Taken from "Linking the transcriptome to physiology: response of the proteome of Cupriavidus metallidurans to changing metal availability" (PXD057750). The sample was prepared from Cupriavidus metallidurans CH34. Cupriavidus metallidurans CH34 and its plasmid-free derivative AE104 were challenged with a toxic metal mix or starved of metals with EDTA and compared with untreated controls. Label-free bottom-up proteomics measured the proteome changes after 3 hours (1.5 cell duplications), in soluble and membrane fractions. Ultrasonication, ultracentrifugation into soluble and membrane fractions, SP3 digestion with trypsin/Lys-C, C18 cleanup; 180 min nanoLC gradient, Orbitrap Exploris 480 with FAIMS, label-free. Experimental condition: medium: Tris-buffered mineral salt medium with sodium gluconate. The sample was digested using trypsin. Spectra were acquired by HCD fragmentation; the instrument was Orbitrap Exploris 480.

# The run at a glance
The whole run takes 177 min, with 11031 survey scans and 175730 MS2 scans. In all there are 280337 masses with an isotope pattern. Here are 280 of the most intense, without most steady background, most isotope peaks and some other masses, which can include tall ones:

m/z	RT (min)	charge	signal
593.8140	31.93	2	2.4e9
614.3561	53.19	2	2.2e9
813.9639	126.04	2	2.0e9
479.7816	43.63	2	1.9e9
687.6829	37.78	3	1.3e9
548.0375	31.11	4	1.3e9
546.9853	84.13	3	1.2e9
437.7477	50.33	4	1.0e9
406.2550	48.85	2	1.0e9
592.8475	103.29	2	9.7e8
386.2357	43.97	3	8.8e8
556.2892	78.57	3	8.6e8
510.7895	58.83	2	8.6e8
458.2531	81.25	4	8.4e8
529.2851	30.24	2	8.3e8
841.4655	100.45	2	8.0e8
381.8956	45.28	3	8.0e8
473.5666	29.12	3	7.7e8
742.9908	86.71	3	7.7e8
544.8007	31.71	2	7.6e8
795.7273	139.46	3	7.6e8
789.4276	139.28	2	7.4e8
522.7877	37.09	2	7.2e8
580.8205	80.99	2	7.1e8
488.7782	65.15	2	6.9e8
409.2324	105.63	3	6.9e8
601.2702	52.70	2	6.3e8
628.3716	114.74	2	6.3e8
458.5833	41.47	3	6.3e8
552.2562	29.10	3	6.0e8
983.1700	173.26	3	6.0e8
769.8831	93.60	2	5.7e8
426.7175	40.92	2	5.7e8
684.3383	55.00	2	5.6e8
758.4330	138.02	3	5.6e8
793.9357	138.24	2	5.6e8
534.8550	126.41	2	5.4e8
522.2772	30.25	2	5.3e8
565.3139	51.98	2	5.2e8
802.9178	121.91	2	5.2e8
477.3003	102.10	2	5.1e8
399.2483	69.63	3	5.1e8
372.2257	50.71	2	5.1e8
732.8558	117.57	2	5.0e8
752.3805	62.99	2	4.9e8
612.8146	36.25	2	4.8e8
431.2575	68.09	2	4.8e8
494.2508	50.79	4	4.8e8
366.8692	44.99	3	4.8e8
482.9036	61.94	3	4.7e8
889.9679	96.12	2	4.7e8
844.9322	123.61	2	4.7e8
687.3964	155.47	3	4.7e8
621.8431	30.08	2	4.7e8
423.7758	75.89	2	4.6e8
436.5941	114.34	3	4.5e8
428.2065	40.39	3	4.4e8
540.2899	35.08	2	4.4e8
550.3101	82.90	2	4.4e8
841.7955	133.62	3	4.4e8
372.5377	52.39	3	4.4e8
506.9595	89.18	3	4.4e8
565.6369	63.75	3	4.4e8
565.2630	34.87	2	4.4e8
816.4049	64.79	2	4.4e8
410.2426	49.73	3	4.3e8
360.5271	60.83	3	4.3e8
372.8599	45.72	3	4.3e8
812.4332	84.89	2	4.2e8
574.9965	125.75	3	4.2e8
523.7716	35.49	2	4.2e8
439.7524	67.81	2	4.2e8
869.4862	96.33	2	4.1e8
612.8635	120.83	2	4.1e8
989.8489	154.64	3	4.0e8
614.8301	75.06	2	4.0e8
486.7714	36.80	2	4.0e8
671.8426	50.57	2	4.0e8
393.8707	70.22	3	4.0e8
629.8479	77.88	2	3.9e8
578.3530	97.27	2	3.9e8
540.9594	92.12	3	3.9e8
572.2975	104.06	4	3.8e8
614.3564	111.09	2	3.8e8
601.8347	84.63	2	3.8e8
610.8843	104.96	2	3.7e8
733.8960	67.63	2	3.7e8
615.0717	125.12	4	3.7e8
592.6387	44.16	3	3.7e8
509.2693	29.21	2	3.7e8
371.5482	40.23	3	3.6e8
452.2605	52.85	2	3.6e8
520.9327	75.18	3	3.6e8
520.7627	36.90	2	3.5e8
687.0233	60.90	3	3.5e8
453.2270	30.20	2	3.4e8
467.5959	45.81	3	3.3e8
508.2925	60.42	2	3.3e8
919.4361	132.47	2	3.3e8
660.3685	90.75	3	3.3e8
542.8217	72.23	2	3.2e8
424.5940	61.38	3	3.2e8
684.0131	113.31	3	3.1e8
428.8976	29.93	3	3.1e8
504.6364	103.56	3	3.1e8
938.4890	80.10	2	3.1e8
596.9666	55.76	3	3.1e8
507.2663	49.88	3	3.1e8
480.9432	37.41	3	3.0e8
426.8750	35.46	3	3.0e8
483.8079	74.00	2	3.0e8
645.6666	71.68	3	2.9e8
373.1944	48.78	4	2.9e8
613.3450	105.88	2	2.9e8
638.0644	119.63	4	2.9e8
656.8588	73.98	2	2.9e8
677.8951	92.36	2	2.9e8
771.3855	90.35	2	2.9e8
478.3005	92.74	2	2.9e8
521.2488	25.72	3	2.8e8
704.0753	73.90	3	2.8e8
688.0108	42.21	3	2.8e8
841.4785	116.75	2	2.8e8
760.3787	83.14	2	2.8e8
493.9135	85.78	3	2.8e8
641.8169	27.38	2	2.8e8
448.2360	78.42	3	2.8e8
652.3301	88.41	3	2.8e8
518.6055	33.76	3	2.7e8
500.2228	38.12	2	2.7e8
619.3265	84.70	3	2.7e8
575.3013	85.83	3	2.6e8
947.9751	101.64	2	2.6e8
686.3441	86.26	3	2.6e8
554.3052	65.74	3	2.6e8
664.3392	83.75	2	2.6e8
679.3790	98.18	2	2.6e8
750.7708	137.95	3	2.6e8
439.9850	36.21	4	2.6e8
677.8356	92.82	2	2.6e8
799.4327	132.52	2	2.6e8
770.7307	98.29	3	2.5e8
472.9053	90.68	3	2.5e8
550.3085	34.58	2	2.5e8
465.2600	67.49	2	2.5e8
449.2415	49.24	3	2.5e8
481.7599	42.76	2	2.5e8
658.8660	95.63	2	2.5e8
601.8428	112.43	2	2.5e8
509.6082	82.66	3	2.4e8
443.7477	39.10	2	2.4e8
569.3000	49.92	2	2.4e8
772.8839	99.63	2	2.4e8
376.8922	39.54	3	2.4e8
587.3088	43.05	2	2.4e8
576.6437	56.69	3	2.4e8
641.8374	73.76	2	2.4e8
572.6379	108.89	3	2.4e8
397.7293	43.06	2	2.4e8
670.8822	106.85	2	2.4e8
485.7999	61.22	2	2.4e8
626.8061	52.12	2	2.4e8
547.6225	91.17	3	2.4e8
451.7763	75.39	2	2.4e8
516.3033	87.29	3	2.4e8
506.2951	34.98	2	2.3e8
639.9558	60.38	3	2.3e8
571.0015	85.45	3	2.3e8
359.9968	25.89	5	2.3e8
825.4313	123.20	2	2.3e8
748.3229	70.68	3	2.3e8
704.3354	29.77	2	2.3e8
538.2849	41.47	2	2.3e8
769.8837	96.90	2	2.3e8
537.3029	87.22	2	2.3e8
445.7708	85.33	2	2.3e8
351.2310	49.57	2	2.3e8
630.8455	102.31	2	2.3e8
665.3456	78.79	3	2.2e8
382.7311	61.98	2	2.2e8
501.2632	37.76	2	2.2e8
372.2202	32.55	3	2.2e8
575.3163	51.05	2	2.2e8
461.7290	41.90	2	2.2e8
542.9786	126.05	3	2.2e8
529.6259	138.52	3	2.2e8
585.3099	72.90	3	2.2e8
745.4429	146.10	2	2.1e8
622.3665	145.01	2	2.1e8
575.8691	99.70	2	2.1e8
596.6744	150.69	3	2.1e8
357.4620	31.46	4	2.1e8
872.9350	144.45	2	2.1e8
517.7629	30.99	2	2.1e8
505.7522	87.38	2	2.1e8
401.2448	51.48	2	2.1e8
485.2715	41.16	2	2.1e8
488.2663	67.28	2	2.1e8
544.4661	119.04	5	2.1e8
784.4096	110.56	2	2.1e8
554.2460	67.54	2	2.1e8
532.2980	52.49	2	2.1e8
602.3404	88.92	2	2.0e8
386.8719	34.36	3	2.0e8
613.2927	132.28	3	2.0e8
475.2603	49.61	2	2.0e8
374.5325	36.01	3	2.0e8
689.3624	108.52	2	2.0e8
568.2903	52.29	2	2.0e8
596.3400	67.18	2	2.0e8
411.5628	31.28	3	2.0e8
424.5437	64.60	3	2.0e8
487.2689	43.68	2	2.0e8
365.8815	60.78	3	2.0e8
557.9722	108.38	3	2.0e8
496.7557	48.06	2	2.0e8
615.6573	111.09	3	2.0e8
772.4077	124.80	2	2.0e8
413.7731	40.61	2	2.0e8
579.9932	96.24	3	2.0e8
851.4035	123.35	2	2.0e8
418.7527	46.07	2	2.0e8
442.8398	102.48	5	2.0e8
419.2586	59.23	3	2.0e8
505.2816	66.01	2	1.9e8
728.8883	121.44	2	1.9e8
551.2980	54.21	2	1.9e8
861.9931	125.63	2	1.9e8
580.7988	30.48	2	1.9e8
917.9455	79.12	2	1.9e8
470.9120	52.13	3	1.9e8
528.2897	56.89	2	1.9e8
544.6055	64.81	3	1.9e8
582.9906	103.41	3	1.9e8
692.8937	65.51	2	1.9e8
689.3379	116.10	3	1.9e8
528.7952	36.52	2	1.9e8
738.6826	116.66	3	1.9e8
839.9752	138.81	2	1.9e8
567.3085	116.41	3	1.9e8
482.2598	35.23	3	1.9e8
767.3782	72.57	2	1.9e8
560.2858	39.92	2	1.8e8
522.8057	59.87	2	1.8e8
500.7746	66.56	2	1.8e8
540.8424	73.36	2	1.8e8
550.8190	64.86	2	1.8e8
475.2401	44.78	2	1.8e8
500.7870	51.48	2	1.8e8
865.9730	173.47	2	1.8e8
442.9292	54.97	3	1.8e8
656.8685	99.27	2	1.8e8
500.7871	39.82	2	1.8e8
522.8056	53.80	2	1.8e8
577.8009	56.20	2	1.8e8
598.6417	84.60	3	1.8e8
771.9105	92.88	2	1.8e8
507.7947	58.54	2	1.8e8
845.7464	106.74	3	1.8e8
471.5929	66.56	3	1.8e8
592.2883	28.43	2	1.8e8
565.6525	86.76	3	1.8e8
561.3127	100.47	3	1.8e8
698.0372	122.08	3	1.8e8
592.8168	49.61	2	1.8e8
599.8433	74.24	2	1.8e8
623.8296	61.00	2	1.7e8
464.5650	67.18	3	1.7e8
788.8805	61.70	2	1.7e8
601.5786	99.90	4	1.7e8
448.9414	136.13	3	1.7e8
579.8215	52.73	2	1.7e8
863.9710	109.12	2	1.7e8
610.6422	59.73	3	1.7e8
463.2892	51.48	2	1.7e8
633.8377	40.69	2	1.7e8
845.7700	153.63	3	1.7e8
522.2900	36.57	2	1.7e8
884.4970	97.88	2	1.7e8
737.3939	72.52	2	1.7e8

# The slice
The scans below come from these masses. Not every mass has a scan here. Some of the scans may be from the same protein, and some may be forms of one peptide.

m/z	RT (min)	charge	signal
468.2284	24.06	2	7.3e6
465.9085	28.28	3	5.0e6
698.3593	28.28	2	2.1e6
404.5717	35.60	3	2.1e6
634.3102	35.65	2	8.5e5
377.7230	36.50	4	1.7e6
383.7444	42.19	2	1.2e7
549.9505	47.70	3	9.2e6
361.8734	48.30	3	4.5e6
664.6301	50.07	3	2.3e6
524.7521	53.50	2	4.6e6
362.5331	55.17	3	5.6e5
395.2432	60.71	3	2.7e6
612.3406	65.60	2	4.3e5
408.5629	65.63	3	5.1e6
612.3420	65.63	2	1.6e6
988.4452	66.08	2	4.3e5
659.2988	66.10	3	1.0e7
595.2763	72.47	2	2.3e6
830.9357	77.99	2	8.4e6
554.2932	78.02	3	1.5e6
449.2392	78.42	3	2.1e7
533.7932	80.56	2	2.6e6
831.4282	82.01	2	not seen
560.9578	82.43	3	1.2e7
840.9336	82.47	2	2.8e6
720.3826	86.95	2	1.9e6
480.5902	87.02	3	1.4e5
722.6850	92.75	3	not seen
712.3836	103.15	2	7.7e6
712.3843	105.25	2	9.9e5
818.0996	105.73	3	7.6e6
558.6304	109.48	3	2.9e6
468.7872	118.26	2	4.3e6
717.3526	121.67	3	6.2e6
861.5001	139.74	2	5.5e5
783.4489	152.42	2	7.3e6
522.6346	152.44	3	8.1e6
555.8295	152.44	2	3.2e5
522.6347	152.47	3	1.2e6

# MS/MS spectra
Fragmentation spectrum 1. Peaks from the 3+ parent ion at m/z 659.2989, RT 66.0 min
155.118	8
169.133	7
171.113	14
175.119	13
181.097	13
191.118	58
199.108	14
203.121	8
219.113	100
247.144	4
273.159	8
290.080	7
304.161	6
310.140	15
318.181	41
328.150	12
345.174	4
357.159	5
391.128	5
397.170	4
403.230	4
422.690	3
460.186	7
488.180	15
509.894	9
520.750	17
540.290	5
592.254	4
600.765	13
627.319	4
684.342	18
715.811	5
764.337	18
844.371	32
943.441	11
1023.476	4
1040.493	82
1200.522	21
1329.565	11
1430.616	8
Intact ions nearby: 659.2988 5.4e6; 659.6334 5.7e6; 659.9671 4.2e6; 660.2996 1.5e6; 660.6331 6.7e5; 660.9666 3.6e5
Peak labels: y1 at 175.12, y2 at 304.16, y3 at 403.23, y4 at 540.29, y5 at 627.32, y6 at 684.34, y7 at 844.37, y7++ at 422.69, y8 at 943.44, y9 at 1040.49, y9++ at 520.75, y10 at 1200.52, y10++ at 600.77, y11 at 1329.57, y12 at 1430.62, y12++ at 715.81, y13++ at 764.34, b2 at 219.11, b3 at 318.18, y9-NH3 at 1023.48, y10-NH3++ at 592.25, a2 at 191.12, int. PT-CO at 171.11, int. PT-H2O at 181.10, int. PT at 199.11, int. FV at 247.14, int. EC(cam) at 290.08, int. PTE-H2O at 310.14, int. PTE at 328.15, int. C(cam)PV at 357.16, int. TEC(cam) at 391.13, int. PTEC(cam) at 488.18
Peptide: AFVMPTEC(cam)PVC(cam)GSHVER
Chance of being right: 99%
Alternative assignments: none
Source protein: DNA ligase (ligA, Q1LNG5)

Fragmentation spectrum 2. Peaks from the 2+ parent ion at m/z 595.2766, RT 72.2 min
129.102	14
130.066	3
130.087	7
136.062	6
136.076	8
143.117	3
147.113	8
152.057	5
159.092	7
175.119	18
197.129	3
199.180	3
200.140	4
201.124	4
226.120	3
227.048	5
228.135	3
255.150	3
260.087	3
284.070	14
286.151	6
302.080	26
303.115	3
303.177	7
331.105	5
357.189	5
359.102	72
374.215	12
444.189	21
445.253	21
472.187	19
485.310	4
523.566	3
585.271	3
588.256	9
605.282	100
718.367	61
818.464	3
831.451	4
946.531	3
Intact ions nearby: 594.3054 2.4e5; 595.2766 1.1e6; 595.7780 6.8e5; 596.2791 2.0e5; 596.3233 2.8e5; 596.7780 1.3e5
Peak labels: y1 at 175.12, y2 at 303.18, y3 at 374.22, y4 at 445.25, y5 at 605.28, y6 at 718.37, y7 at 831.45, b3 at 302.08, b4 at 359.10, b5 at 472.19, b6 at 585.27, y2-NH3 at 286.15, y3-NH3 at 357.19, y5-NH3 at 588.26, b2-H2O at 227.05, b3-H2O at 284.07, a4 at 331.11, a5 at 444.19, int. GGL at 228.14, int. C(cam)AA at 303.12
Peptide: C(pyrocam)TGGLIC(cam)AAQR
Chance of being right: 75%
Alternative assignments: none
Source protein: DNA ligase (ligA, Q1LNG5), if the peptide is right

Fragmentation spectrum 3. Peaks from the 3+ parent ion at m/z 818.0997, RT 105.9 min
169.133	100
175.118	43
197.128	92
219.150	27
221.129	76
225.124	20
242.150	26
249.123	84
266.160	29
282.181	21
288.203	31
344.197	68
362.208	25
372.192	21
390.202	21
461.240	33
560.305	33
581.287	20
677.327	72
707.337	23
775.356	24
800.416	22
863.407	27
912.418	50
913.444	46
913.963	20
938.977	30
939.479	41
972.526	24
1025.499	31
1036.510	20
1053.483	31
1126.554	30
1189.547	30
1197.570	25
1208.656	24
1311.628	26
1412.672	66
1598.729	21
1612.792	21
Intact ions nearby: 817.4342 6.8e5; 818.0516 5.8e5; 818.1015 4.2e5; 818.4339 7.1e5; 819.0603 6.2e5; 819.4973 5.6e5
Peak labels: y1 at 175.12, y2 at 288.20, y6 at 775.36, y7 at 912.42, y8 at 1025.50, y9 at 1126.55, y11 at 1311.63, y12 at 1412.67, y14 at 1612.79, y17++ at 913.44, b3 at 282.18, int. PVF at 344.20
Peptide: LAPVFVGGVTVTNATLHNEDEIR
Chance of being right: 99%
Alternative assignments: none
Source protein: DNA ligase (ligA, Q1LNG5)

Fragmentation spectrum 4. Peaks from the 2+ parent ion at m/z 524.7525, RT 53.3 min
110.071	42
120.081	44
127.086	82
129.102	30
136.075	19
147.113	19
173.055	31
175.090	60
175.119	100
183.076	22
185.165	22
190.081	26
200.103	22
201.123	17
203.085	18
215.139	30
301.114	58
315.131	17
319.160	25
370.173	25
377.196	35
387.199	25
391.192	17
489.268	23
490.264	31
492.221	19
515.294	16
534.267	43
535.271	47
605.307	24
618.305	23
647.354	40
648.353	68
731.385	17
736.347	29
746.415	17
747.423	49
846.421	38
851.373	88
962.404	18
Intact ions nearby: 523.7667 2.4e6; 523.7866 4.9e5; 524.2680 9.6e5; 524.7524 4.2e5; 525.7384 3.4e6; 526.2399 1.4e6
Peak labels: y1 at 147.11, y3 at 319.16, y5 at 489.27, y6 at 618.31, y7 at 731.39, y8 at 846.42, b2 at 203.09, y1-H2O at 129.10, a2 at 175.09
Peptide: AMDIEGLGDK
Chance of being right: 99%
Alternative assignments: none
Source protein: DNA ligase (ligA, Q1LNG5)
Another precursor seems to contribute: AQDMLDAMR [z=2] - y1 at 175.12, b2 at 200.10, b3 at 315.13, y3 at 377.20, y4 at 492.22, y5 at 605.31, y6 at 736.35, y7 at 851.37

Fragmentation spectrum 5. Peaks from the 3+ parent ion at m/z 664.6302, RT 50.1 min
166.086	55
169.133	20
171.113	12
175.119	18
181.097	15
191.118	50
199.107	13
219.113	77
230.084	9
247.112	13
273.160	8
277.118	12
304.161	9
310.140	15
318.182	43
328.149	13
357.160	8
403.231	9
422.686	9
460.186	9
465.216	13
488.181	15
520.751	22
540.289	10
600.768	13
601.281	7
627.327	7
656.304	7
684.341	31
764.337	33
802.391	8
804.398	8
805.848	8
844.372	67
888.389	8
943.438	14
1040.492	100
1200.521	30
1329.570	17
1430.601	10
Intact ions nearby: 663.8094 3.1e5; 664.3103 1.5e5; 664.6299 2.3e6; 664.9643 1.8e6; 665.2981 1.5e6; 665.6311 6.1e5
Relative to scan 1, this peptide measures about 15.99 Da heavier. Recurring here: that scan's y8, y9, y9++, y10, y10++, y11, y12 and y13++.
Peak labels: y1 at 175.12, y2 at 304.16, y3 at 403.23, y4 at 540.29, y5 at 627.33, y6 at 684.34, y7 at 844.37, y7++ at 422.69, y8 at 943.44, y9 at 1040.49, y9++ at 520.75, y10 at 1200.52, y10++ at 600.77, y11 at 1329.57, y12 at 1430.60, y13++ at 764.34, b2 at 219.11, b3 at 318.18, b4 at 465.22, b8-CH4SO at 888.39, a2 at 191.12, int. PT-CO at 171.11, int. PT-H2O at 181.10, int. PT at 199.11, int. VM(ox) at 247.11, int. PTE-H2O at 310.14, int. PTE at 328.15, int. C(cam)PV at 357.16, int. PTEC(cam) at 488.18
Peptide: AFVM(ox)PTEC(cam)PVC(cam)GSHVER
Chance of being right: 99%
Alternative assignments: none
Source protein: DNA ligase (ligA, Q1LNG5)

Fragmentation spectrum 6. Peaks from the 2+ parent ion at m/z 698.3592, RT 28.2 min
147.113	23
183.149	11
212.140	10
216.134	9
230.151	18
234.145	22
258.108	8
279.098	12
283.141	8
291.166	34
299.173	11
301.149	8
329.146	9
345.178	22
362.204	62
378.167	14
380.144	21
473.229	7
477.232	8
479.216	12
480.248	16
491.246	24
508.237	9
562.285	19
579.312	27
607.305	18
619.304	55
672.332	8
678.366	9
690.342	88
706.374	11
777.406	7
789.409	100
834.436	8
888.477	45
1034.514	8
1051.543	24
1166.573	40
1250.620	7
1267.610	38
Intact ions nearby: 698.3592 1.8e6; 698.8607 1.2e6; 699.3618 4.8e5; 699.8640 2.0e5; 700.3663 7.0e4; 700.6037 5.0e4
Peak labels: y1 at 147.11, y2 at 234.15, y3 at 291.17, y4 at 362.20, y5 at 491.25, y6 at 562.29, y7 at 619.30, y8 at 690.34, y9 at 789.41, y10 at 888.48, y11 at 1051.54, y12 at 1166.57, y13 at 1267.61, b2 at 230.15, b3 at 345.18, b4 at 508.24, b5 at 607.31, b6 at 706.37, b7 at 777.41, b8 at 834.44, b10 at 1034.51, y2-H2O at 216.13, y7-H2O++ at 301.15, y8-H2O at 672.33, b2-H2O at 212.14, a4 at 480.25, a5 at 579.31, int. GAE at 258.11, int. DY at 279.10, int. VAGA at 299.17, int. AGAE at 329.15, int. DYV at 378.17, int. TDY at 380.14, int. DYVV at 477.23, int. TDYV at 479.22
Peptide: KTDYVVAGAEAGSK
Chance of being right: 99%
Alternative assignments: none
Source protein: DNA ligase (ligA, Q1LNG5)

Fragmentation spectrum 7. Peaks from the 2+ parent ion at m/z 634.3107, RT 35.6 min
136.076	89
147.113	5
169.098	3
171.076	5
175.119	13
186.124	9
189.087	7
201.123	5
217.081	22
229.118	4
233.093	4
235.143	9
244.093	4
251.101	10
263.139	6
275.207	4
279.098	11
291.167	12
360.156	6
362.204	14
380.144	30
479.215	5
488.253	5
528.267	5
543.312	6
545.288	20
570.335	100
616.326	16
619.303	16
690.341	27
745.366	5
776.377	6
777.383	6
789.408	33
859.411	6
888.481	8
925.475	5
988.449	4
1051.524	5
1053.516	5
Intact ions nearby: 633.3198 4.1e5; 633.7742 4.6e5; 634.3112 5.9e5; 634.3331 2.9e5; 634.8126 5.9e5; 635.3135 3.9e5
Against scan 6, this peptide measures about 128.10 Da lighter. Shared peaks include scan 6's y1, y3, y4, y7, y8, y9 and y10. Moved by the same mass: scan 6's b3 to 217.08 (b2 here), b4 to 380.14 (b3 here), b5 to 479.22 (b4 here).
Peak labels: y1 at 147.11, y3 at 291.17, y4 at 362.20, y7 at 619.30, y8 at 690.34, y9 at 789.41, y10 at 888.48, b2 at 217.08, b3 at 380.14, b4 at 479.22, b8 at 777.38, a2 at 189.09, int. YV-CO at 235.14, int. YV at 263.14, imm. Y at 136.08
Peptide: TDYVVAGAEAGSK
Chance of being right: 99%
Alternative assignments: none
Source protein: DNA ligase (ligA, Q1LNG5)
Another precursor seems to contribute: YDENEAPC(cam)IR [z=2] - y1 at 175.12, b2 at 279.10, y4 at 545.29, y5 at 616.33, y6 at 745.37, y7 at 859.41, y8 at 988.45

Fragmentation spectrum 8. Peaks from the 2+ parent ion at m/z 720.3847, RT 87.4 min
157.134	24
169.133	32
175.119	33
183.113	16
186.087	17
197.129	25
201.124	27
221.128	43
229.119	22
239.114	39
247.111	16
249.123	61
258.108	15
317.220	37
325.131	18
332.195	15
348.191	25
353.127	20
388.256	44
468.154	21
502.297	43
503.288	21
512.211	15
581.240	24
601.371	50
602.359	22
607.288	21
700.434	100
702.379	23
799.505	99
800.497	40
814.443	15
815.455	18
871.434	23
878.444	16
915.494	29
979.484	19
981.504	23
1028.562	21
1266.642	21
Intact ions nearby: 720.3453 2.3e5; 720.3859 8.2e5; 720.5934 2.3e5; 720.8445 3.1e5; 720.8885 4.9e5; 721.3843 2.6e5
Peak labels: y1 at 175.12, y5 at 607.29, y8 at 878.44, y9 at 979.48, b2 at 249.12, b3 at 348.19, y8-CH4SO at 814.44, y9-CH4SO at 915.49, b7-H2O at 702.38, b8-H2O at 815.46, a2 at 221.13
Peptide: TFVLTGTLPTM(ox)SR
Chance of being right: 99%
Alternative assignments: none
Source protein: DNA ligase (ligA, Q1LNG5)

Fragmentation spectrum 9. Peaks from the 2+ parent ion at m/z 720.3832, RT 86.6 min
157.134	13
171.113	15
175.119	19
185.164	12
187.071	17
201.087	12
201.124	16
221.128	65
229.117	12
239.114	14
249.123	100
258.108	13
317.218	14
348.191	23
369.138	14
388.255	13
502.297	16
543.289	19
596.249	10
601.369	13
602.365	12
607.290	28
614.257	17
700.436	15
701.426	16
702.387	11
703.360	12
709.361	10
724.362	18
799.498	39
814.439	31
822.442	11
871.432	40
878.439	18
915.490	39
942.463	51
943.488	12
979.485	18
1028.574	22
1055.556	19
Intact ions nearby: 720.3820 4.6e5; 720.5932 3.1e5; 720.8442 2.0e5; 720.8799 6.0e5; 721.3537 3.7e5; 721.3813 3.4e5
Same precursor as scan 8. Shared peaks include scan 8's b2, b3, y1, y5, y8 and y9.
Peak labels: y1 at 175.12, y5 at 607.29, y8 at 878.44, y9 at 979.49, b2 at 249.12, b3 at 348.19, y5-CH4SO at 543.29, y8-CH4SO at 814.44, y9-CH4SO at 915.49, y10-CH4SO at 1028.57, b7-H2O at 702.39, a2 at 221.13
Peptide: TFVLTGTLPTM(ox)SR
Chance of being right: 99%
Alternative assignments: none
Source protein: DNA ligase (ligA, Q1LNG5)

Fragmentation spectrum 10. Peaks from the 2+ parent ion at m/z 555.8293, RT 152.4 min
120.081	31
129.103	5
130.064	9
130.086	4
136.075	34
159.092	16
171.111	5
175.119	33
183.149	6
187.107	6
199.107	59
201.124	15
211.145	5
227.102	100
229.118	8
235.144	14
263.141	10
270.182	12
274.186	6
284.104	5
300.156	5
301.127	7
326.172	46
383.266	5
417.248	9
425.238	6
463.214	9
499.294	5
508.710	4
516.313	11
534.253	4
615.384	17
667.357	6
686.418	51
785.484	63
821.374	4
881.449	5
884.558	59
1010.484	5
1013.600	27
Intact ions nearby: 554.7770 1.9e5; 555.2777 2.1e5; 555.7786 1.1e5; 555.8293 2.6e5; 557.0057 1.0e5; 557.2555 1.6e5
Peak labels: y1 at 175.12, y3 at 417.25, y4 at 516.31, y5 at 615.38, y6 at 686.42, y7 at 785.48, y8 at 884.56, y9 at 1013.60, b2 at 227.10, b3 at 326.17, b4 at 425.24, y4-NH3 at 499.29, a2 at 199.11, int. VA at 171.11, int. EV-CO at 201.12, int. EV at 229.12, int. VVA at 270.18, int. AVVL at 383.27
Peptide: PEVVAVVLER
Chance of being right: 99%
Alternative assignments: none
Source protein: DNA ligase (ligA, Q1LNG5)

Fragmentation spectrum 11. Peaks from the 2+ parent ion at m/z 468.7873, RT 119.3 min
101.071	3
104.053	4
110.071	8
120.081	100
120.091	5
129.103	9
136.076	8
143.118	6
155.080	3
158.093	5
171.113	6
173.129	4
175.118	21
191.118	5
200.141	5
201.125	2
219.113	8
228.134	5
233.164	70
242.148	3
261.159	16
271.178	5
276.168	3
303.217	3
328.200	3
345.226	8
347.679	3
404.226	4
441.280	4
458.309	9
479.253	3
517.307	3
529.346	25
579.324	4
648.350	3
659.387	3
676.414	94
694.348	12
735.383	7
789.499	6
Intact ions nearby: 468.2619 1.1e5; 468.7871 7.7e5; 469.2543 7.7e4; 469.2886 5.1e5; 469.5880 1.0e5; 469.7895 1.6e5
Peak labels: y1 at 175.12, y3 at 345.23, y4 at 458.31, y5 at 529.35, y6 at 676.41, y7 at 789.50, b2 at 261.16, y1-NH3 at 158.09, y2-NH3 at 271.18, y3-NH3 at 328.20, y4-NH3 at 441.28, y6-NH3 at 659.39, a2 at 233.16, int. LG-CO at 143.12, int. LG at 171.11, int. FA-CO at 191.12, int. FA at 219.11, int. ALG at 242.15, imm. F at 120.08
Peptide: FIFALGIR
Chance of being right: 99%
Alternative assignments: none
Source protein: DNA ligase (ligA, Q1LNG5)

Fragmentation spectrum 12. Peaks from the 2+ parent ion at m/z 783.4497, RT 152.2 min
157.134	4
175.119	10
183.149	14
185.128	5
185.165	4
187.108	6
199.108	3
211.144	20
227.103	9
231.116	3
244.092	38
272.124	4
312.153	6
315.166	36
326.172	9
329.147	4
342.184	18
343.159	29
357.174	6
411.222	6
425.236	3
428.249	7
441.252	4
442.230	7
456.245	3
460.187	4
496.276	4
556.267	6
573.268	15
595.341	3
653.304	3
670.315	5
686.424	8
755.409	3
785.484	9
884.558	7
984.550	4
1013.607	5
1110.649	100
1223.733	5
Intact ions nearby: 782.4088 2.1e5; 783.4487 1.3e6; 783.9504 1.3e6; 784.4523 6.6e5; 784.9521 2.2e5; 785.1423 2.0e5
Relative to scan 10, this peptide measures about 455.24 Da heavier. The two peak together, so the shorter may have broken off the longer in the ion source. The peaks in common include scan 10's y1, y6, y7, y8 and y9.
Peak labels: y1 at 175.12, y6 at 686.42, y7 at 785.48, y8 at 884.56, y9 at 1013.61, y10 at 1110.65, y11 at 1223.73, b3 at 244.09, b4 at 343.16, b5 at 456.25, a4 at 315.17, a5 at 428.25, int. IP-CO at 183.15, int. PE-CO at 199.11, int. IP at 211.14, int. PE at 227.10, int. GDV at 272.12, int. PEV at 326.17, int. DVIP at 425.24, int. PEVVA at 496.28, int. PEVVAV at 595.34
Peptide: AGDVIPEVVAVVLER
Chance of being right: 99%
Alternative assignments: none
Source protein: DNA ligase (ligA, Q1LNG5)

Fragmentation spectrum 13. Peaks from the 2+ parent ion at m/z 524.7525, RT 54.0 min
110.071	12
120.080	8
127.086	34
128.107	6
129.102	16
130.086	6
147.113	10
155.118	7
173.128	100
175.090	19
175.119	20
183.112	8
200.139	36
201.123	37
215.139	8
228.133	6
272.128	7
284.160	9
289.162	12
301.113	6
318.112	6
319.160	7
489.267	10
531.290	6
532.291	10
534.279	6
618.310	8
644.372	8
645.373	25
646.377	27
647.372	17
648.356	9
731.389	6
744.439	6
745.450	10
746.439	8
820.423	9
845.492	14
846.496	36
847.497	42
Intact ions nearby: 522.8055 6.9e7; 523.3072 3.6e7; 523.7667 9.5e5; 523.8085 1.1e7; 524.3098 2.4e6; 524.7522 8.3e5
The same precursor as scan 4. Recurring here: scan 4's y1, y3, y5, y6 and y7.
Peak labels: y1 at 147.11, y3 at 319.16, y5 at 489.27, y6 at 618.31, y7 at 731.39, b3 at 318.11, y1-H2O at 129.10, y1-NH3 at 130.09, a2 at 175.09
Peptide: AMDIEGLGDK
Chance of being right: 90%
Alternative assignments: none
Source protein: DNA ligase (ligA, Q1LNG5)

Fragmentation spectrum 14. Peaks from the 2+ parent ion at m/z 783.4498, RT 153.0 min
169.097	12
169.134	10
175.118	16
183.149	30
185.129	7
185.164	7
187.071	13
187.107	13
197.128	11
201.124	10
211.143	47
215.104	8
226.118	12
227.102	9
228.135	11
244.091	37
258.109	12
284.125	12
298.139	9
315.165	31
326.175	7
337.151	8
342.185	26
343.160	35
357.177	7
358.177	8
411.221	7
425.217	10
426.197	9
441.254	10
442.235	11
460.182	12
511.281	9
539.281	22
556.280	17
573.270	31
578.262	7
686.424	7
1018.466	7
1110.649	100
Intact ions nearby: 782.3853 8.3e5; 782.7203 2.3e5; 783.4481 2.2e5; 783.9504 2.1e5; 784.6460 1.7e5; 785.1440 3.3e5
Same precursor as scan 12. Recurring here: that scan's b3, b4, y1, y6 and y10.
Peak labels: y1 at 175.12, y6 at 686.42, y10 at 1110.65, b3 at 244.09, b4 at 343.16, a4 at 315.17
Peptide: AGDVIPEVVAVVLER
Chance of being right: 90%
Alternative assignments: none
Source protein: DNA ligase (ligA, Q1LNG5)

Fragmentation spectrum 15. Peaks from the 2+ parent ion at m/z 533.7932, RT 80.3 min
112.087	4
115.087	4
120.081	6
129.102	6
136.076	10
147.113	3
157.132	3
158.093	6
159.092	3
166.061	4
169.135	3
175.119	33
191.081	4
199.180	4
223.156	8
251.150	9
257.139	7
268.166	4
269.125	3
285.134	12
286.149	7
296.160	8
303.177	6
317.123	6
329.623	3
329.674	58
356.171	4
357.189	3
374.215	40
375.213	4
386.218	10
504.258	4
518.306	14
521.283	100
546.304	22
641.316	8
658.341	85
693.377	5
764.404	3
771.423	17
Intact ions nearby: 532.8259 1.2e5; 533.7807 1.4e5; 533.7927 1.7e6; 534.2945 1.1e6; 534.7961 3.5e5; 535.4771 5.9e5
Peak labels: y1 at 175.12, y2 at 303.18, y3 at 374.22, y4 at 521.28, y5 at 658.34, y5++ at 329.67, y6 at 771.42, y6++ at 386.22, b3 at 296.16, b5 at 546.30, b6 at 693.38, b7 at 764.40, y1-NH3 at 158.09, y2-NH3 at 286.15, y3-NH3 at 357.19, y4-NH3 at 504.26, y5-NH3 at 641.32, a3 at 268.17, a5 at 518.31, int. LH-CO at 223.16, int. LH at 251.15, int. HF-CO at 257.14, int. HF at 285.13, int. HFA at 356.17, imm. R-NH3 at 112.09, imm. F at 120.08
Peptide: (pyro)-QALLHFAQR
Chance of being right: 99%
Alternative assignments: none
Source protein: DNA ligase (ligA, Q1LNG5)

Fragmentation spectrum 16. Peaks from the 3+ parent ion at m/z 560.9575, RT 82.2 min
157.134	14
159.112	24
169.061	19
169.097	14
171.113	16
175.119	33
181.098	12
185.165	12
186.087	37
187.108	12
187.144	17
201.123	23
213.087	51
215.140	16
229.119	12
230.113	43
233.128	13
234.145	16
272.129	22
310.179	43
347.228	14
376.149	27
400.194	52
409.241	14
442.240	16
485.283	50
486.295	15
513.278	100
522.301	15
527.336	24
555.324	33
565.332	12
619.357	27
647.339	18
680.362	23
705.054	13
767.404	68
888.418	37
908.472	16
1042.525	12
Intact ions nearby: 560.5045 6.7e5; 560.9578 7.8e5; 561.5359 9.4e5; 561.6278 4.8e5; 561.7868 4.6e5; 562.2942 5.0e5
Peak labels: y2 at 310.18, y3 at 409.24, y5 at 565.33, y6 at 680.36, y8 at 908.47, b3 at 400.19, b4 at 513.28, b7 at 888.42, a4 at 485.28, int. PYD at 376.15
Peptide: RDQLPYDIDGVVYK
Chance of being right: 99%
Alternative assignments: none
Source protein: DNA ligase (ligA, Q1LNG5)

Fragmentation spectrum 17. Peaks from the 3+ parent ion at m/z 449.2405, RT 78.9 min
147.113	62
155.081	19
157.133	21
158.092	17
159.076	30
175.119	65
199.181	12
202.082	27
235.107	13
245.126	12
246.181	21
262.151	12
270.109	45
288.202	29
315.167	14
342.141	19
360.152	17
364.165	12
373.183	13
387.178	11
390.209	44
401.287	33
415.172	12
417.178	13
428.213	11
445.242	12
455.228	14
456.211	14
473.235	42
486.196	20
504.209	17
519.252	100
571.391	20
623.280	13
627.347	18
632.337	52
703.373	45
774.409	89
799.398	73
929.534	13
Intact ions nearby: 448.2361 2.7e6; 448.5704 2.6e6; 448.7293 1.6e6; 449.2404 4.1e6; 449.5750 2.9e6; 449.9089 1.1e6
Peak labels: y1 at 175.12, y2 at 262.15, y3 at 390.21, y4 at 519.25, y5 at 632.34, y6 at 703.37, y7 at 774.41, b2 at 159.08, b4 at 360.15, b5 at 473.24, y1-NH3 at 158.09, y2-NH3 at 245.13, y3-NH3 at 373.18, b4-H2O at 342.14, b5-H2O at 455.23, b5-NH3 at 456.21, a5 at 445.24, int. SN at 202.08, int. SNL at 315.17
Peptide: SASNLVAAIEQSR
Chance of being right: 99%
Alternative assignments: none
Source protein: DNA ligase (ligA, Q1LNG5)

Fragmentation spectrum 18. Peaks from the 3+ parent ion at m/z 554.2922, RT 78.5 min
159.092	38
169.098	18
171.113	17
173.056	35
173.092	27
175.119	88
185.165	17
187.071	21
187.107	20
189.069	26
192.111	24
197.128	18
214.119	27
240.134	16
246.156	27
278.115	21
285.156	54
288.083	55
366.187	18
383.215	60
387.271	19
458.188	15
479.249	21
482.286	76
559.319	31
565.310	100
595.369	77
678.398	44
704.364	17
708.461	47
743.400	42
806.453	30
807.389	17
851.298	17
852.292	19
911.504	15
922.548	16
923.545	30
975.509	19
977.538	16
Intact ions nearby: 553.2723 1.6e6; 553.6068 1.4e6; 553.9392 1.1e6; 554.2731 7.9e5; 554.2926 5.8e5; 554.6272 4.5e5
Peak labels: y1 at 175.12, y5 at 565.31, y6 at 678.40, y7 at 806.45, b2 at 214.12, b3 at 285.16, int. AEQE at 458.19
Peptide: VNAIAEQEQLGFVSR
Chance of being right: 90%
Alternative assignments: none
Source protein: DNA ligase (ligA, Q1LNG5)
Another precursor seems to contribute: MGEM(ox)GDVDVLLVHAR [z=3] - b2 at 189.07, y2 at 246.16, y3 at 383.22, y4 at 482.29, y5 at 595.37, b8 at 851.30, y8 at 922.55

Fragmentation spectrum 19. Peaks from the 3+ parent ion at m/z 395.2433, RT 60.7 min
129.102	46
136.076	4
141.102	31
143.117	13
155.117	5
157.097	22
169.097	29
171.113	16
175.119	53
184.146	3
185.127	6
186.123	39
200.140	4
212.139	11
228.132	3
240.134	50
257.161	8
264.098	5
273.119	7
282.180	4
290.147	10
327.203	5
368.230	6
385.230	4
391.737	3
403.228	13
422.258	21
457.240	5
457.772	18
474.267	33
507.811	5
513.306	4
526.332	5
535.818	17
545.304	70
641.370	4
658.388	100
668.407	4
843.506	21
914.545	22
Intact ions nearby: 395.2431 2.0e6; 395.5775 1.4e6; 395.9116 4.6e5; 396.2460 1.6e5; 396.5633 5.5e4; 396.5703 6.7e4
Peak labels: y1 at 175.12, y2 at 290.15, y3 at 403.23, y4 at 474.27, y5 at 545.30, y6 at 658.39, y7 at 843.51, y7++ at 422.26, y8 at 914.55, y8++ at 457.77, y10++ at 535.82, b2 at 171.11, b5 at 526.33, y2-NH3 at 273.12, y4-NH3 at 457.24, a2 at 143.12, int. GV-CO at 129.10, int. GV at 157.10, int. LA at 185.13, int. GVA at 228.13, int. AK(cam) at 257.16
Peptide: LGVAK(cam)LAALDR
Chance of being right: 90%
Alternative assignments: none
Source protein: DNA ligase (ligA, Q1LNG5)

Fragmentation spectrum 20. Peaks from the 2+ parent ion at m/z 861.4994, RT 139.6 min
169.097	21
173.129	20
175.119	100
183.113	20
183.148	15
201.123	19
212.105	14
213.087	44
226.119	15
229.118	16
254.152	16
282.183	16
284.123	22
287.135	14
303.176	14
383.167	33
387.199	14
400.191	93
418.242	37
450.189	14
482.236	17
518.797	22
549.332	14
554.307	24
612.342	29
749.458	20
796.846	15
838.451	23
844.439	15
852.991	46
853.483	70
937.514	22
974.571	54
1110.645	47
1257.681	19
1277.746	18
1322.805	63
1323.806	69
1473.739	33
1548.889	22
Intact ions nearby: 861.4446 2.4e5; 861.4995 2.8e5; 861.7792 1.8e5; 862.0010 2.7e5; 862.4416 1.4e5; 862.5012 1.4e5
Compared with scan 14, the neutral mass is about 156.10 Da heavier. Recurring here: that scan's y1 and y10. Shifted by that mass: scan 14's b3 to 400.19 (b4 here).
Peak labels: y1 at 175.12, y10 at 1110.65, y12 at 1322.81, b4 at 400.19, b6 at 612.34, b8 at 838.45, b9 at 937.51, b10++ at 518.80, b11++ at 554.31, y2-NH3 at 287.14, y15-NH3 at 1548.89, b4-NH3 at 383.17, b5-NH3 at 482.24, prec-NH3++ at 852.99, int. EV-CO at 201.12, int. EV at 229.12, y12 iso1 at 1323.81
Peptide: RAGDVIPEVVAVVLER
Chance of being right: 90%
Alternative assignments: none
Source protein: DNA ligase (ligA, Q1LNG5)

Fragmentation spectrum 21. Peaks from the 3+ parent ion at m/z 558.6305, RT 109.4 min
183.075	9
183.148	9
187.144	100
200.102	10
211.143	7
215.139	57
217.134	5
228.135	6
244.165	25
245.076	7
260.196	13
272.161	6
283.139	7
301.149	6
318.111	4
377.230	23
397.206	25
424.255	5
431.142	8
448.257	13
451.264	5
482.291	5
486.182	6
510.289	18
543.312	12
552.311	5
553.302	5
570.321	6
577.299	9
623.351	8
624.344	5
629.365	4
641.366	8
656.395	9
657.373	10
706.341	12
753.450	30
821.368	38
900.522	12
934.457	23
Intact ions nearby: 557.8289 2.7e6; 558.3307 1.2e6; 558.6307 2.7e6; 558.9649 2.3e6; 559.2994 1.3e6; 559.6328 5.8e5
Peak labels: y2 at 260.20, y4 at 448.26, y5 at 577.30, y6 at 706.34, y7 at 821.37, y8 at 934.46, b2 at 200.10, b3 at 301.15, b6 at 570.32, b2-NH3 at 183.08, b3-H2O at 283.14, b4-NH3 at 397.21, b6-H2O at 552.31, b6-NH3 at 553.30, b7-H2O at 623.35, int. GVA at 228.14, int. TLG at 272.16, int. EGM at 318.11, int. DEEG at 431.14
Peptide: AQTLGVAVLDEEGMLK
Chance of being right: 99%
Alternative assignments: none
Source protein: DNA ligase (ligA, Q1LNG5)
Another precursor seems to contribute: TLFPLGEIPK [z=2] - b2 at 215.14, y2 at 244.17, y5 at 543.31, b6 at 629.37, y6 at 656.40, y7 at 753.45

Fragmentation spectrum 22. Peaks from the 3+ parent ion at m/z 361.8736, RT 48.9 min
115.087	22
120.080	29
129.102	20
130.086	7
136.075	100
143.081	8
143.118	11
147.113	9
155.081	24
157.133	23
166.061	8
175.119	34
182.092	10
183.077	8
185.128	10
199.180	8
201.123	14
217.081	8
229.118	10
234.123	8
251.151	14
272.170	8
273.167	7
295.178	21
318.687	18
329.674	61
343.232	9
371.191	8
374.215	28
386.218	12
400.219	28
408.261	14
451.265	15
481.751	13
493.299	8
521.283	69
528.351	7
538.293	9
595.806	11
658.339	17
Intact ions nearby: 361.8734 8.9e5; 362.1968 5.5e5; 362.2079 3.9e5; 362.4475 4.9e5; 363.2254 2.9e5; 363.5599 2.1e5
Compared with scan 15, this peptide measures about 17.03 Da heavier. The peaks in common include that scan's y1, y3, y4, y5, y5++ and y6++.
Peak labels: y1 at 175.12, y3 at 374.22, y4 at 521.28, y5 at 658.34, y5++ at 329.67, y6++ at 386.22, b2-H2O at 182.09, b2-NH3 at 183.08, b3-H2O at 295.18, b4-H2O at 408.26, b5-H2O++ at 273.17, int. AL-CO at 157.13, int. AL at 185.13, int. LH at 251.15, imm. F at 120.08
Peptide: QALLHFAQR
Chance of being right: 99%
Alternative assignments: none
Source protein: DNA ligase (ligA, Q1LNG5)

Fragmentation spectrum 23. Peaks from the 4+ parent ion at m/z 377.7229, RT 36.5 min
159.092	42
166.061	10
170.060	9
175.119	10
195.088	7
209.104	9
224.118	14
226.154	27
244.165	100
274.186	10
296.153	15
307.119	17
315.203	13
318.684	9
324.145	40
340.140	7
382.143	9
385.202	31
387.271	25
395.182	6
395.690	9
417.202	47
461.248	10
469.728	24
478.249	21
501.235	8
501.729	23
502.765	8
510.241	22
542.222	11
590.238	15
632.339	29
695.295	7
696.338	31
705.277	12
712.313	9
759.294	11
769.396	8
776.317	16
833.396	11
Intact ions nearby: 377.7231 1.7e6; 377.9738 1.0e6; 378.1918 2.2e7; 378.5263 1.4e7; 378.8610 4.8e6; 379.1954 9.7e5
Peak labels: y1 at 175.12, y2 at 274.19, y3 at 387.27, b5++ at 318.68, b8++ at 461.25, b9-H2O++ at 502.77
Peptide: RKDVHIGDTVIVR
Chance of being right: 90%
Alternative assignments: none
Source protein: DNA ligase (ligA, Q1LNG5)

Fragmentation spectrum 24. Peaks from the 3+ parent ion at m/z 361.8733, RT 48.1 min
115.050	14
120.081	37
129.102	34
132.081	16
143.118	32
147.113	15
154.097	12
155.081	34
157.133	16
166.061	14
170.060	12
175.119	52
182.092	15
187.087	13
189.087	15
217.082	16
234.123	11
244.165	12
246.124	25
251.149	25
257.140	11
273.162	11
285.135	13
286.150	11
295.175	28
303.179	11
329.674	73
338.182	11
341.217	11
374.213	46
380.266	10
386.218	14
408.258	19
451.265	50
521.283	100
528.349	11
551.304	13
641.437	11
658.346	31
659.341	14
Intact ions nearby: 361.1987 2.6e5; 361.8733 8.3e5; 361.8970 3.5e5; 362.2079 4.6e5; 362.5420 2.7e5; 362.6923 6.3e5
The same precursor as scan 22. The peaks in common include scan 22's y1, y3, y4, y5, y5++ and y6++.
Peak labels: y1 at 175.12, y2 at 303.18, y3 at 374.21, y4 at 521.28, y5 at 658.35, y5++ at 329.67, y6++ at 386.22, y2-NH3 at 286.15, b2-H2O at 182.09, b3-H2O at 295.18, b4-H2O at 408.26, b5-H2O++ at 273.16, int. LH at 251.15, int. HF-CO at 257.14, int. HF at 285.14, imm. F at 120.08
Peptide: QALLHFAQR
Chance of being right: 99%
Alternative assignments: none
Source protein: DNA ligase (ligA, Q1LNG5)

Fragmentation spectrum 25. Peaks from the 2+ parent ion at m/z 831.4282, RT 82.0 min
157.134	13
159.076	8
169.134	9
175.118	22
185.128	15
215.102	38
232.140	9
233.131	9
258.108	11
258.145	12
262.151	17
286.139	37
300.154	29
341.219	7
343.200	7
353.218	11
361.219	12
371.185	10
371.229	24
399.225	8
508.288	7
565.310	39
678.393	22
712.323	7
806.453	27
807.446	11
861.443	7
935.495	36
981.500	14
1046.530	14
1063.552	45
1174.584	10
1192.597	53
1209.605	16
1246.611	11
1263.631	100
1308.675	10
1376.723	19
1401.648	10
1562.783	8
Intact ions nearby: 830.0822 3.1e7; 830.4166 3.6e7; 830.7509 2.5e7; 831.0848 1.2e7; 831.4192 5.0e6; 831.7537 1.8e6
Relative to scan 18, this peptide measures about 0.99 Da heavier. Shared peaks include scan 18's y1, y5, y6 and y7. Moved by the same mass: that scan's b2 to 215.10, b3 to 286.14.
Peak labels: y1 at 175.12, y2 at 262.15, y3 at 361.22, y4 at 508.29, y5 at 565.31, y6 at 678.39, y7 at 806.45, y8 at 935.50, y9 at 1063.55, y10 at 1192.60, y11 at 1263.63, y12 at 1376.72, y14 at 1562.78, b2 at 215.10, b3 at 286.14, b4 at 399.23, y9-NH3 at 1046.53, y10-H2O at 1174.58, y11-NH3 at 1246.61, a3 at 258.15, a4 at 371.23, int. AI-CO at 157.13, int. AI at 185.13, int. EQ at 258.11, int. N(deam)AI at 300.15
Peptide: VN(deam)AIAEQEQLGFVSR
Chance of being right: 99%
Alternative assignments: none
Source protein: DNA ligase (ligA, Q1LNG5)

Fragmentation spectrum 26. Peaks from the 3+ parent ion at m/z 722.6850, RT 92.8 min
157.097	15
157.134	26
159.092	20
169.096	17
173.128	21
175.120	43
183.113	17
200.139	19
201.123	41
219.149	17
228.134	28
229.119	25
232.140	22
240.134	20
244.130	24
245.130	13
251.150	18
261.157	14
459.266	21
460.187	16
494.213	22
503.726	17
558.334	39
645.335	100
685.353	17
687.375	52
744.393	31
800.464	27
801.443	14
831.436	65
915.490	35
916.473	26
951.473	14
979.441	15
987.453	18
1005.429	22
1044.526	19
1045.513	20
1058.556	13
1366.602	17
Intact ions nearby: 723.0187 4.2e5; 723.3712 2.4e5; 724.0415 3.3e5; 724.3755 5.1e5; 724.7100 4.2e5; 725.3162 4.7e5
Peak labels: y1 at 175.12, y2 at 232.14, y4 at 459.27, y5 at 558.33, y6 at 687.38, y7 at 800.46, y8 at 915.49, y9 at 1044.53, b2 at 245.13, b12 at 1366.60, b9-H2O at 1005.43
Peptide: FPAQEM(ox)TTTVEDIEVQVGR
Chance of being right: 99%
Alternative assignments: none
Source protein: DNA ligase (ligA, Q1LNG5)

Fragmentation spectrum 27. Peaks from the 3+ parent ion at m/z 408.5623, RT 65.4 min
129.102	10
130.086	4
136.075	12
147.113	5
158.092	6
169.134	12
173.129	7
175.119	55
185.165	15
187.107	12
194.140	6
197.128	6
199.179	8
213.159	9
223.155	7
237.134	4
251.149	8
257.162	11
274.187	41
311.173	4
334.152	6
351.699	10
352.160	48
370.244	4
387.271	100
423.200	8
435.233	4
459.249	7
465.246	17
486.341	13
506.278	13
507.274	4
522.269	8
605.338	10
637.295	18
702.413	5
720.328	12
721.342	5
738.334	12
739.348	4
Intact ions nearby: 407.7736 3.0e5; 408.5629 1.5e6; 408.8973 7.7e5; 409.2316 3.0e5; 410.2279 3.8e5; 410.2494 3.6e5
Relative to scan 23, the neutral mass is about 284.20 Da lighter. Shared peaks include scan 23's y1, y2 and y3.
Peak labels: y1 at 175.12, y2 at 274.19, y3 at 387.27, y3++ at 194.14, y4 at 486.34, y6 at 702.41, b3 at 352.16, b4 at 465.25, b5 at 522.27, b6 at 637.30, b7 at 738.33, y1-NH3 at 158.09, y2-NH3 at 257.16, y3-NH3 at 370.24, b3-H2O at 334.15, b7-H2O at 720.33, a2 at 187.11, int. VI-CO at 185.17, int. VI at 213.16, int. HI-CO at 223.16, int. VH at 237.13, int. HI at 251.15, int. HIGD at 423.20
Peptide: DVHIGDTVIVR
Chance of being right: 99%
Alternative assignments: none
Source protein: DNA ligase (ligA, Q1LNG5)

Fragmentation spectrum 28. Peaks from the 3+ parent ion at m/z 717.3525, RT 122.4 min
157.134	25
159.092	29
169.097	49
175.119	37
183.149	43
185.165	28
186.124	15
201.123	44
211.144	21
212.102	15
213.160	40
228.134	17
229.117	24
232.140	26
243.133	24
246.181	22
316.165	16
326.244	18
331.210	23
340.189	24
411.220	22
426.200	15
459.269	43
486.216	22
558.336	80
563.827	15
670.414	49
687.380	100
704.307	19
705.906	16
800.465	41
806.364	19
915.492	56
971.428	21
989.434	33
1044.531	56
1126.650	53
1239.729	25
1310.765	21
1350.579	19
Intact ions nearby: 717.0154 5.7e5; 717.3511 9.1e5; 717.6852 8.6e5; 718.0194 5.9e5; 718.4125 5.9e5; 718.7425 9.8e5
Relative to scan 26, the neutral mass is about 16.00 Da lighter. The peaks in common include that scan's y1, y2, y4, y5, y6, y7, y8 and y9. Shifted by that mass: scan 26's b12 to 1350.58.
Peak labels: y1 at 175.12, y2 at 232.14, y3 at 331.21, y4 at 459.27, y5 at 558.34, y6 at 687.38, y7 at 800.47, y8 at 915.49, y9 at 1044.53, b3 at 316.17, b6 at 704.31, b12 at 1350.58, b9-H2O at 989.43, int. PA at 169.10, int. TV at 201.12, int. VQ at 228.13, int. VE at 229.12, int. IE at 243.13, int. PAQE at 426.20
Peptide: FPAQEMTTTVEDIEVQVGR
Chance of being right: 99%
Alternative assignments: none
Source protein: DNA ligase (ligA, Q1LNG5)

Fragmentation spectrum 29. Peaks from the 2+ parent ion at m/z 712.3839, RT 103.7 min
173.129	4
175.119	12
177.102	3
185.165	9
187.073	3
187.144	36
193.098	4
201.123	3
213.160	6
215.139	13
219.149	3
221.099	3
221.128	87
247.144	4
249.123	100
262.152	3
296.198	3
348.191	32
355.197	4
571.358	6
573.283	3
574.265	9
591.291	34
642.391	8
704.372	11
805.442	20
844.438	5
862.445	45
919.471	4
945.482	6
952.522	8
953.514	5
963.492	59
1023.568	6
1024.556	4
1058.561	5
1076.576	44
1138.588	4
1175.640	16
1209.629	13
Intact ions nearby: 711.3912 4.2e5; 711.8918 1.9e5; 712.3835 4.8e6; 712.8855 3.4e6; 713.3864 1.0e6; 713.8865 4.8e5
Relative to scan 9, the neutral mass is about 16.00 Da lighter. The peaks in common include that scan's b2, b3 and y1. Shifted by that mass: scan 9's y5 to 591.29, y8 to 862.45, y9 to 963.49.
Peak labels: y1 at 175.12, y2 at 262.15, y5 at 591.29, y6 at 704.37, y8 at 862.45, y9 at 963.49, y10 at 1076.58, y11 at 1175.64, b2 at 249.12, b3 at 348.19, y5-H2O at 573.28, y5-NH3 at 574.27, y8-H2O at 844.44, y9-H2O at 945.48, y10-H2O at 1058.56, a2 at 221.13, int. VL-CO at 185.17, int. LT-CO at 187.14, int. VL at 213.16, int. LT at 215.14, int. FV-CO at 219.15, int. FV at 247.14
Peptide: TFVLTGTLPTMSR
Chance of being right: 99%
Alternative assignments: none
Source protein: DNA ligase (ligA, Q1LNG5)

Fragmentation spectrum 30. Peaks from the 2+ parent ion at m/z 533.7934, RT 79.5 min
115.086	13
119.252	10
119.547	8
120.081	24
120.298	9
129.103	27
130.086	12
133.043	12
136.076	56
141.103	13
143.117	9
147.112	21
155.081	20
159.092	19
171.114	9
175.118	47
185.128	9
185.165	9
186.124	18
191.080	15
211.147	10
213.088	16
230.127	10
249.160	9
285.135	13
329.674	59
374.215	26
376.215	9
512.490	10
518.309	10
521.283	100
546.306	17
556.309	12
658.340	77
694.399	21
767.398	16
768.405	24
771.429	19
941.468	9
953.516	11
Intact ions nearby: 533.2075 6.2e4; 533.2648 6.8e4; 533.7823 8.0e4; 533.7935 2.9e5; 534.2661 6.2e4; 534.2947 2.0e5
Same precursor as scan 15. Shared peaks include scan 15's b5, y1, y3, y4, y5, y5++ and y6.
Peak labels: y1 at 175.12, y3 at 374.22, y4 at 521.28, y5 at 658.34, y5++ at 329.67, y6 at 771.43, b5 at 546.31, a2 at 155.08, a5 at 518.31, int. AL at 185.13, int. HF at 285.14, imm. F at 120.08
Peptide: (pyro)-QALLHFAQR
Chance of being right: 99%
Alternative assignments: none
Source protein: DNA ligase (ligA, Q1LNG5)

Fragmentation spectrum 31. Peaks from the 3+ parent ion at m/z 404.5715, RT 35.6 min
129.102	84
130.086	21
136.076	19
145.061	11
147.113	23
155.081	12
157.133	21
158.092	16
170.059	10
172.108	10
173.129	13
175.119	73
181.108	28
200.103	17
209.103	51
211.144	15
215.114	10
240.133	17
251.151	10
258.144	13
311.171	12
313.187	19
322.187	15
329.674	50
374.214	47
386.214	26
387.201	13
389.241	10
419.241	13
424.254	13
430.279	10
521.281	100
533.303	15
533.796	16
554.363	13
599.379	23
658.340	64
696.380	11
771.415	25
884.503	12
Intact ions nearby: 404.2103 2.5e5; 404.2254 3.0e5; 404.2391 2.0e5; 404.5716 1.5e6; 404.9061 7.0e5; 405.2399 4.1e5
Relative to scan 22, this peptide measures about 128.09 Da heavier. Shared peaks include that scan's y1, y3, y4, y5, y5++ and y6++.
Peak labels: y1 at 175.12, y3 at 374.21, y4 at 521.28, y5 at 658.34, y5++ at 329.67, y6 at 771.42, y6++ at 386.21, y7 at 884.50, b5 at 554.36, y1-NH3 at 158.09, y9-NH3++ at 533.80, b2-NH3 at 240.13, b3-NH3 at 311.17, b4-NH3 at 424.25, int. QA-CO at 172.11, int. QA at 200.10, int. LH at 251.15, int. QAL at 313.19
Peptide: KQALLHFAQR
Chance of being right: 99%
Alternative assignments: none
Source protein: DNA ligase (ligA, Q1LNG5)

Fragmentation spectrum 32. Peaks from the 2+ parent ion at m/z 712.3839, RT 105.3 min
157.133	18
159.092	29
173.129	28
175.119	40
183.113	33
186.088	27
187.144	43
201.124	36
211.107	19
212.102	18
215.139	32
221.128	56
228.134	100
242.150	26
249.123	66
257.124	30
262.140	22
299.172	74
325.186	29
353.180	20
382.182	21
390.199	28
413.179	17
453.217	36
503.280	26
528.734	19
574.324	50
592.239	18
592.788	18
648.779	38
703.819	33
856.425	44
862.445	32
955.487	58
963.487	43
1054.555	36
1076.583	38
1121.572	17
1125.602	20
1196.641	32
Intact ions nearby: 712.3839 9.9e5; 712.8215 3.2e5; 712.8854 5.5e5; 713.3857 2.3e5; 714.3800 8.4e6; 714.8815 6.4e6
Same precursor as scan 29, but 2 min later. Recurring here: scan 29's b2, y1, y8, y9 and y10.
Peak labels: y1 at 175.12, y8 at 862.45, y9 at 963.49, y10 at 1076.58, b2 at 249.12, a2 at 221.13
Peptide: TFVLTGTLPTMSR
Chance of being right: 90%
Alternative assignments: none
Source protein: DNA ligase (ligA, Q1LNG5)

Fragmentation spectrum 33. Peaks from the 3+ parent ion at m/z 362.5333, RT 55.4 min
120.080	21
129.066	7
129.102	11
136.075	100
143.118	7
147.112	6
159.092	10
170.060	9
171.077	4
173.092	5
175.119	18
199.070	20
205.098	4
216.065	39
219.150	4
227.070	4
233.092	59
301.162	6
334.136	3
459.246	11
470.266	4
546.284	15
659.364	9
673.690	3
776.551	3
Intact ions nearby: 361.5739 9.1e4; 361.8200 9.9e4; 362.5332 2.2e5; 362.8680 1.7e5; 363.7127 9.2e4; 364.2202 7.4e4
Peak labels: y1 at 175.12, y3 at 459.25, y4 at 546.28, y5 at 659.36, b2 at 129.07, y8-H2O++ at 470.27, imm. F at 120.08
Peptide: GAQGLLSFHR
Chance of being right: 99%
Alternative assignments: none
Source protein: DNA ligase (ligA, Q1LNG5)

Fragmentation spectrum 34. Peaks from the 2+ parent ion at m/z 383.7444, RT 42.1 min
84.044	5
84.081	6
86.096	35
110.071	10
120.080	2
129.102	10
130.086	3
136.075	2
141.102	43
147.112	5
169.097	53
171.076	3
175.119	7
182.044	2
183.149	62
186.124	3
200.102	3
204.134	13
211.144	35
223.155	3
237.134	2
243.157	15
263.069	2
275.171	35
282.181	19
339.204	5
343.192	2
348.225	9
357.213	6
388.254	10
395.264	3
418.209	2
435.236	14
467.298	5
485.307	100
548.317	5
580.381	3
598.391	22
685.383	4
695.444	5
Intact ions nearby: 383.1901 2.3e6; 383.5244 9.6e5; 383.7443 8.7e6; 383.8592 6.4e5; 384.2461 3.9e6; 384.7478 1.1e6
Peak labels: y1 at 147.11, y2 at 204.13, y3 at 275.17, y4 at 388.25, y5 at 485.31, y5++ at 243.16, y6 at 598.39, y7 at 695.44, y7++ at 348.23, b2 at 169.10, b3 at 282.18, y1-H2O at 129.10, y1-NH3 at 130.09, y2-H2O at 186.12, a2 at 141.10, int. PL-CO at 183.15, int. PL at 211.14, int. PLAG at 339.20, int. LPLA at 395.26, imm. K-NH3 at 84.08, imm. L/I at 86.10
Peptide: APLPLAGK
Chance of being right: 99%
Alternative assignments: none
Source protein: DNA ligase (ligA, Q1LNG5)

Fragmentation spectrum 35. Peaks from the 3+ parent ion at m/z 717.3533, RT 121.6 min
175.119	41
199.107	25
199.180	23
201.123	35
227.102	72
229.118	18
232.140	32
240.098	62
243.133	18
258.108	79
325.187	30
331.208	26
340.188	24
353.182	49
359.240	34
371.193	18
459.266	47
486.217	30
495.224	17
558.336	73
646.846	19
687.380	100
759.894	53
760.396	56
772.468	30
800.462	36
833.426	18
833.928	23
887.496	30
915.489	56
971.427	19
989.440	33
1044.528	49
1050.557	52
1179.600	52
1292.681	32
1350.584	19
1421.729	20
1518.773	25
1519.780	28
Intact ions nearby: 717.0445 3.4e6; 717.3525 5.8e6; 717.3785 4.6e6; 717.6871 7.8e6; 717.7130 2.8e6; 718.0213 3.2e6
The same precursor as scan 28. The peaks in common include scan 28's y2, y3, y4, y5, y6, y7, y8 and y9.
Peak labels: y1 at 175.12, y2 at 232.14, y3 at 331.21, y4 at 459.27, y5 at 558.34, y6 at 687.38, y7 at 800.46, y8 at 915.49, y9 at 1044.53, b12 at 1350.58, b9-H2O at 989.44
Peptide: FPAQEMTTTVEDIEVQVGR
Chance of being right: 99%
Alternative assignments: none
Source protein: DNA ligase (ligA, Q1LNG5)

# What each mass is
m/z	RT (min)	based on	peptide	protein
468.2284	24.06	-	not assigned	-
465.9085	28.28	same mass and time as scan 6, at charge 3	KTDYVVAGAEAGSK	ligA
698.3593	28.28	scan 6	KTDYVVAGAEAGSK	ligA
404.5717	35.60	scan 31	KQALLHFAQR	ligA
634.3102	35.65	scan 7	TDYVVAGAEAGSK	ligA
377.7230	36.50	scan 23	RKDVHIGDTVIVR	ligA
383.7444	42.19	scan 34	APLPLAGK	ligA
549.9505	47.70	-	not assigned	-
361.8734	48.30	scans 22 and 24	QALLHFAQR	ligA
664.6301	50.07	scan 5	AFVM(ox)PTEC(cam)PVC(cam)GSHVER	ligA
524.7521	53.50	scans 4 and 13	AMDIEGLGDK	ligA
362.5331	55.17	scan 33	GAQGLLSFHR	ligA
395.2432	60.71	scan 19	LGVAK(cam)LAALDR	ligA
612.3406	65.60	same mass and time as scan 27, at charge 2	DVHIGDTVIVR	ligA
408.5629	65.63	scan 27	DVHIGDTVIVR	ligA
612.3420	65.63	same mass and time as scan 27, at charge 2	DVHIGDTVIVR	ligA
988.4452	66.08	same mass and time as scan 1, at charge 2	AFVMPTEC(cam)PVC(cam)GSHVER	ligA
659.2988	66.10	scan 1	AFVMPTEC(cam)PVC(cam)GSHVER	ligA
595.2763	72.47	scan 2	C(pyrocam)TGGLIC(cam)AAQR (uncertain)	ligA, if the peptide is right
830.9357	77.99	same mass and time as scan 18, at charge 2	VNAIAEQEQLGFVSR	ligA
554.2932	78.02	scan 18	VNAIAEQEQLGFVSR	ligA
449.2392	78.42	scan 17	SASNLVAAIEQSR	ligA
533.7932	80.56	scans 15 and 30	(pyro)-QALLHFAQR	ligA
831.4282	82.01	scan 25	VN(deam)AIAEQEQLGFVSR	ligA
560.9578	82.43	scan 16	RDQLPYDIDGVVYK	ligA
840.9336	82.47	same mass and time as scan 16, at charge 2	RDQLPYDIDGVVYK	ligA
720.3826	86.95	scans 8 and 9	TFVLTGTLPTM(ox)SR	ligA
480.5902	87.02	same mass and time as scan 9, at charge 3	TFVLTGTLPTM(ox)SR	ligA
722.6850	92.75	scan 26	FPAQEM(ox)TTTVEDIEVQVGR	ligA
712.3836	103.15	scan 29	TFVLTGTLPTMSR	ligA
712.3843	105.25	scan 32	TFVLTGTLPTMSR	ligA
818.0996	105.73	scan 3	LAPVFVGGVTVTNATLHNEDEIR	ligA
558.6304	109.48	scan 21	AQTLGVAVLDEEGMLK	ligA
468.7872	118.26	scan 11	FIFALGIR	ligA
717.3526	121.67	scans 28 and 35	FPAQEMTTTVEDIEVQVGR	ligA
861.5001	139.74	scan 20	RAGDVIPEVVAVVLER	ligA
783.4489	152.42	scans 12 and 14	AGDVIPEVVAVVLER	ligA
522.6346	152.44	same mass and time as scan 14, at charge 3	AGDVIPEVVAVVLER	ligA
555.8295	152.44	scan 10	PEVVAVVLER	ligA
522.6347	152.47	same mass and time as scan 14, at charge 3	AGDVIPEVVAVVLER	ligA

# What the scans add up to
- Scans 1, 3, 4, 5, 6, 7, 8, 9, 10, 11, 12, 13, 14, 15, 16, 17, 18, 19, 20, 21, 22, 23, 24, 25, 26, 27, 28, 29, 30, 31, 32, 33, 34 and 35: 22 peptides of DNA ligase (ligA, Q1LNG5). These scans cover residues 310-319, 325-353, 363-381, 391-442, 449-465, 485-494, 496-505, 525-535, 540-552, 559-566, 640-660, 681-694 and 698-713 of its 721 residues. Scan 2 may belong here too.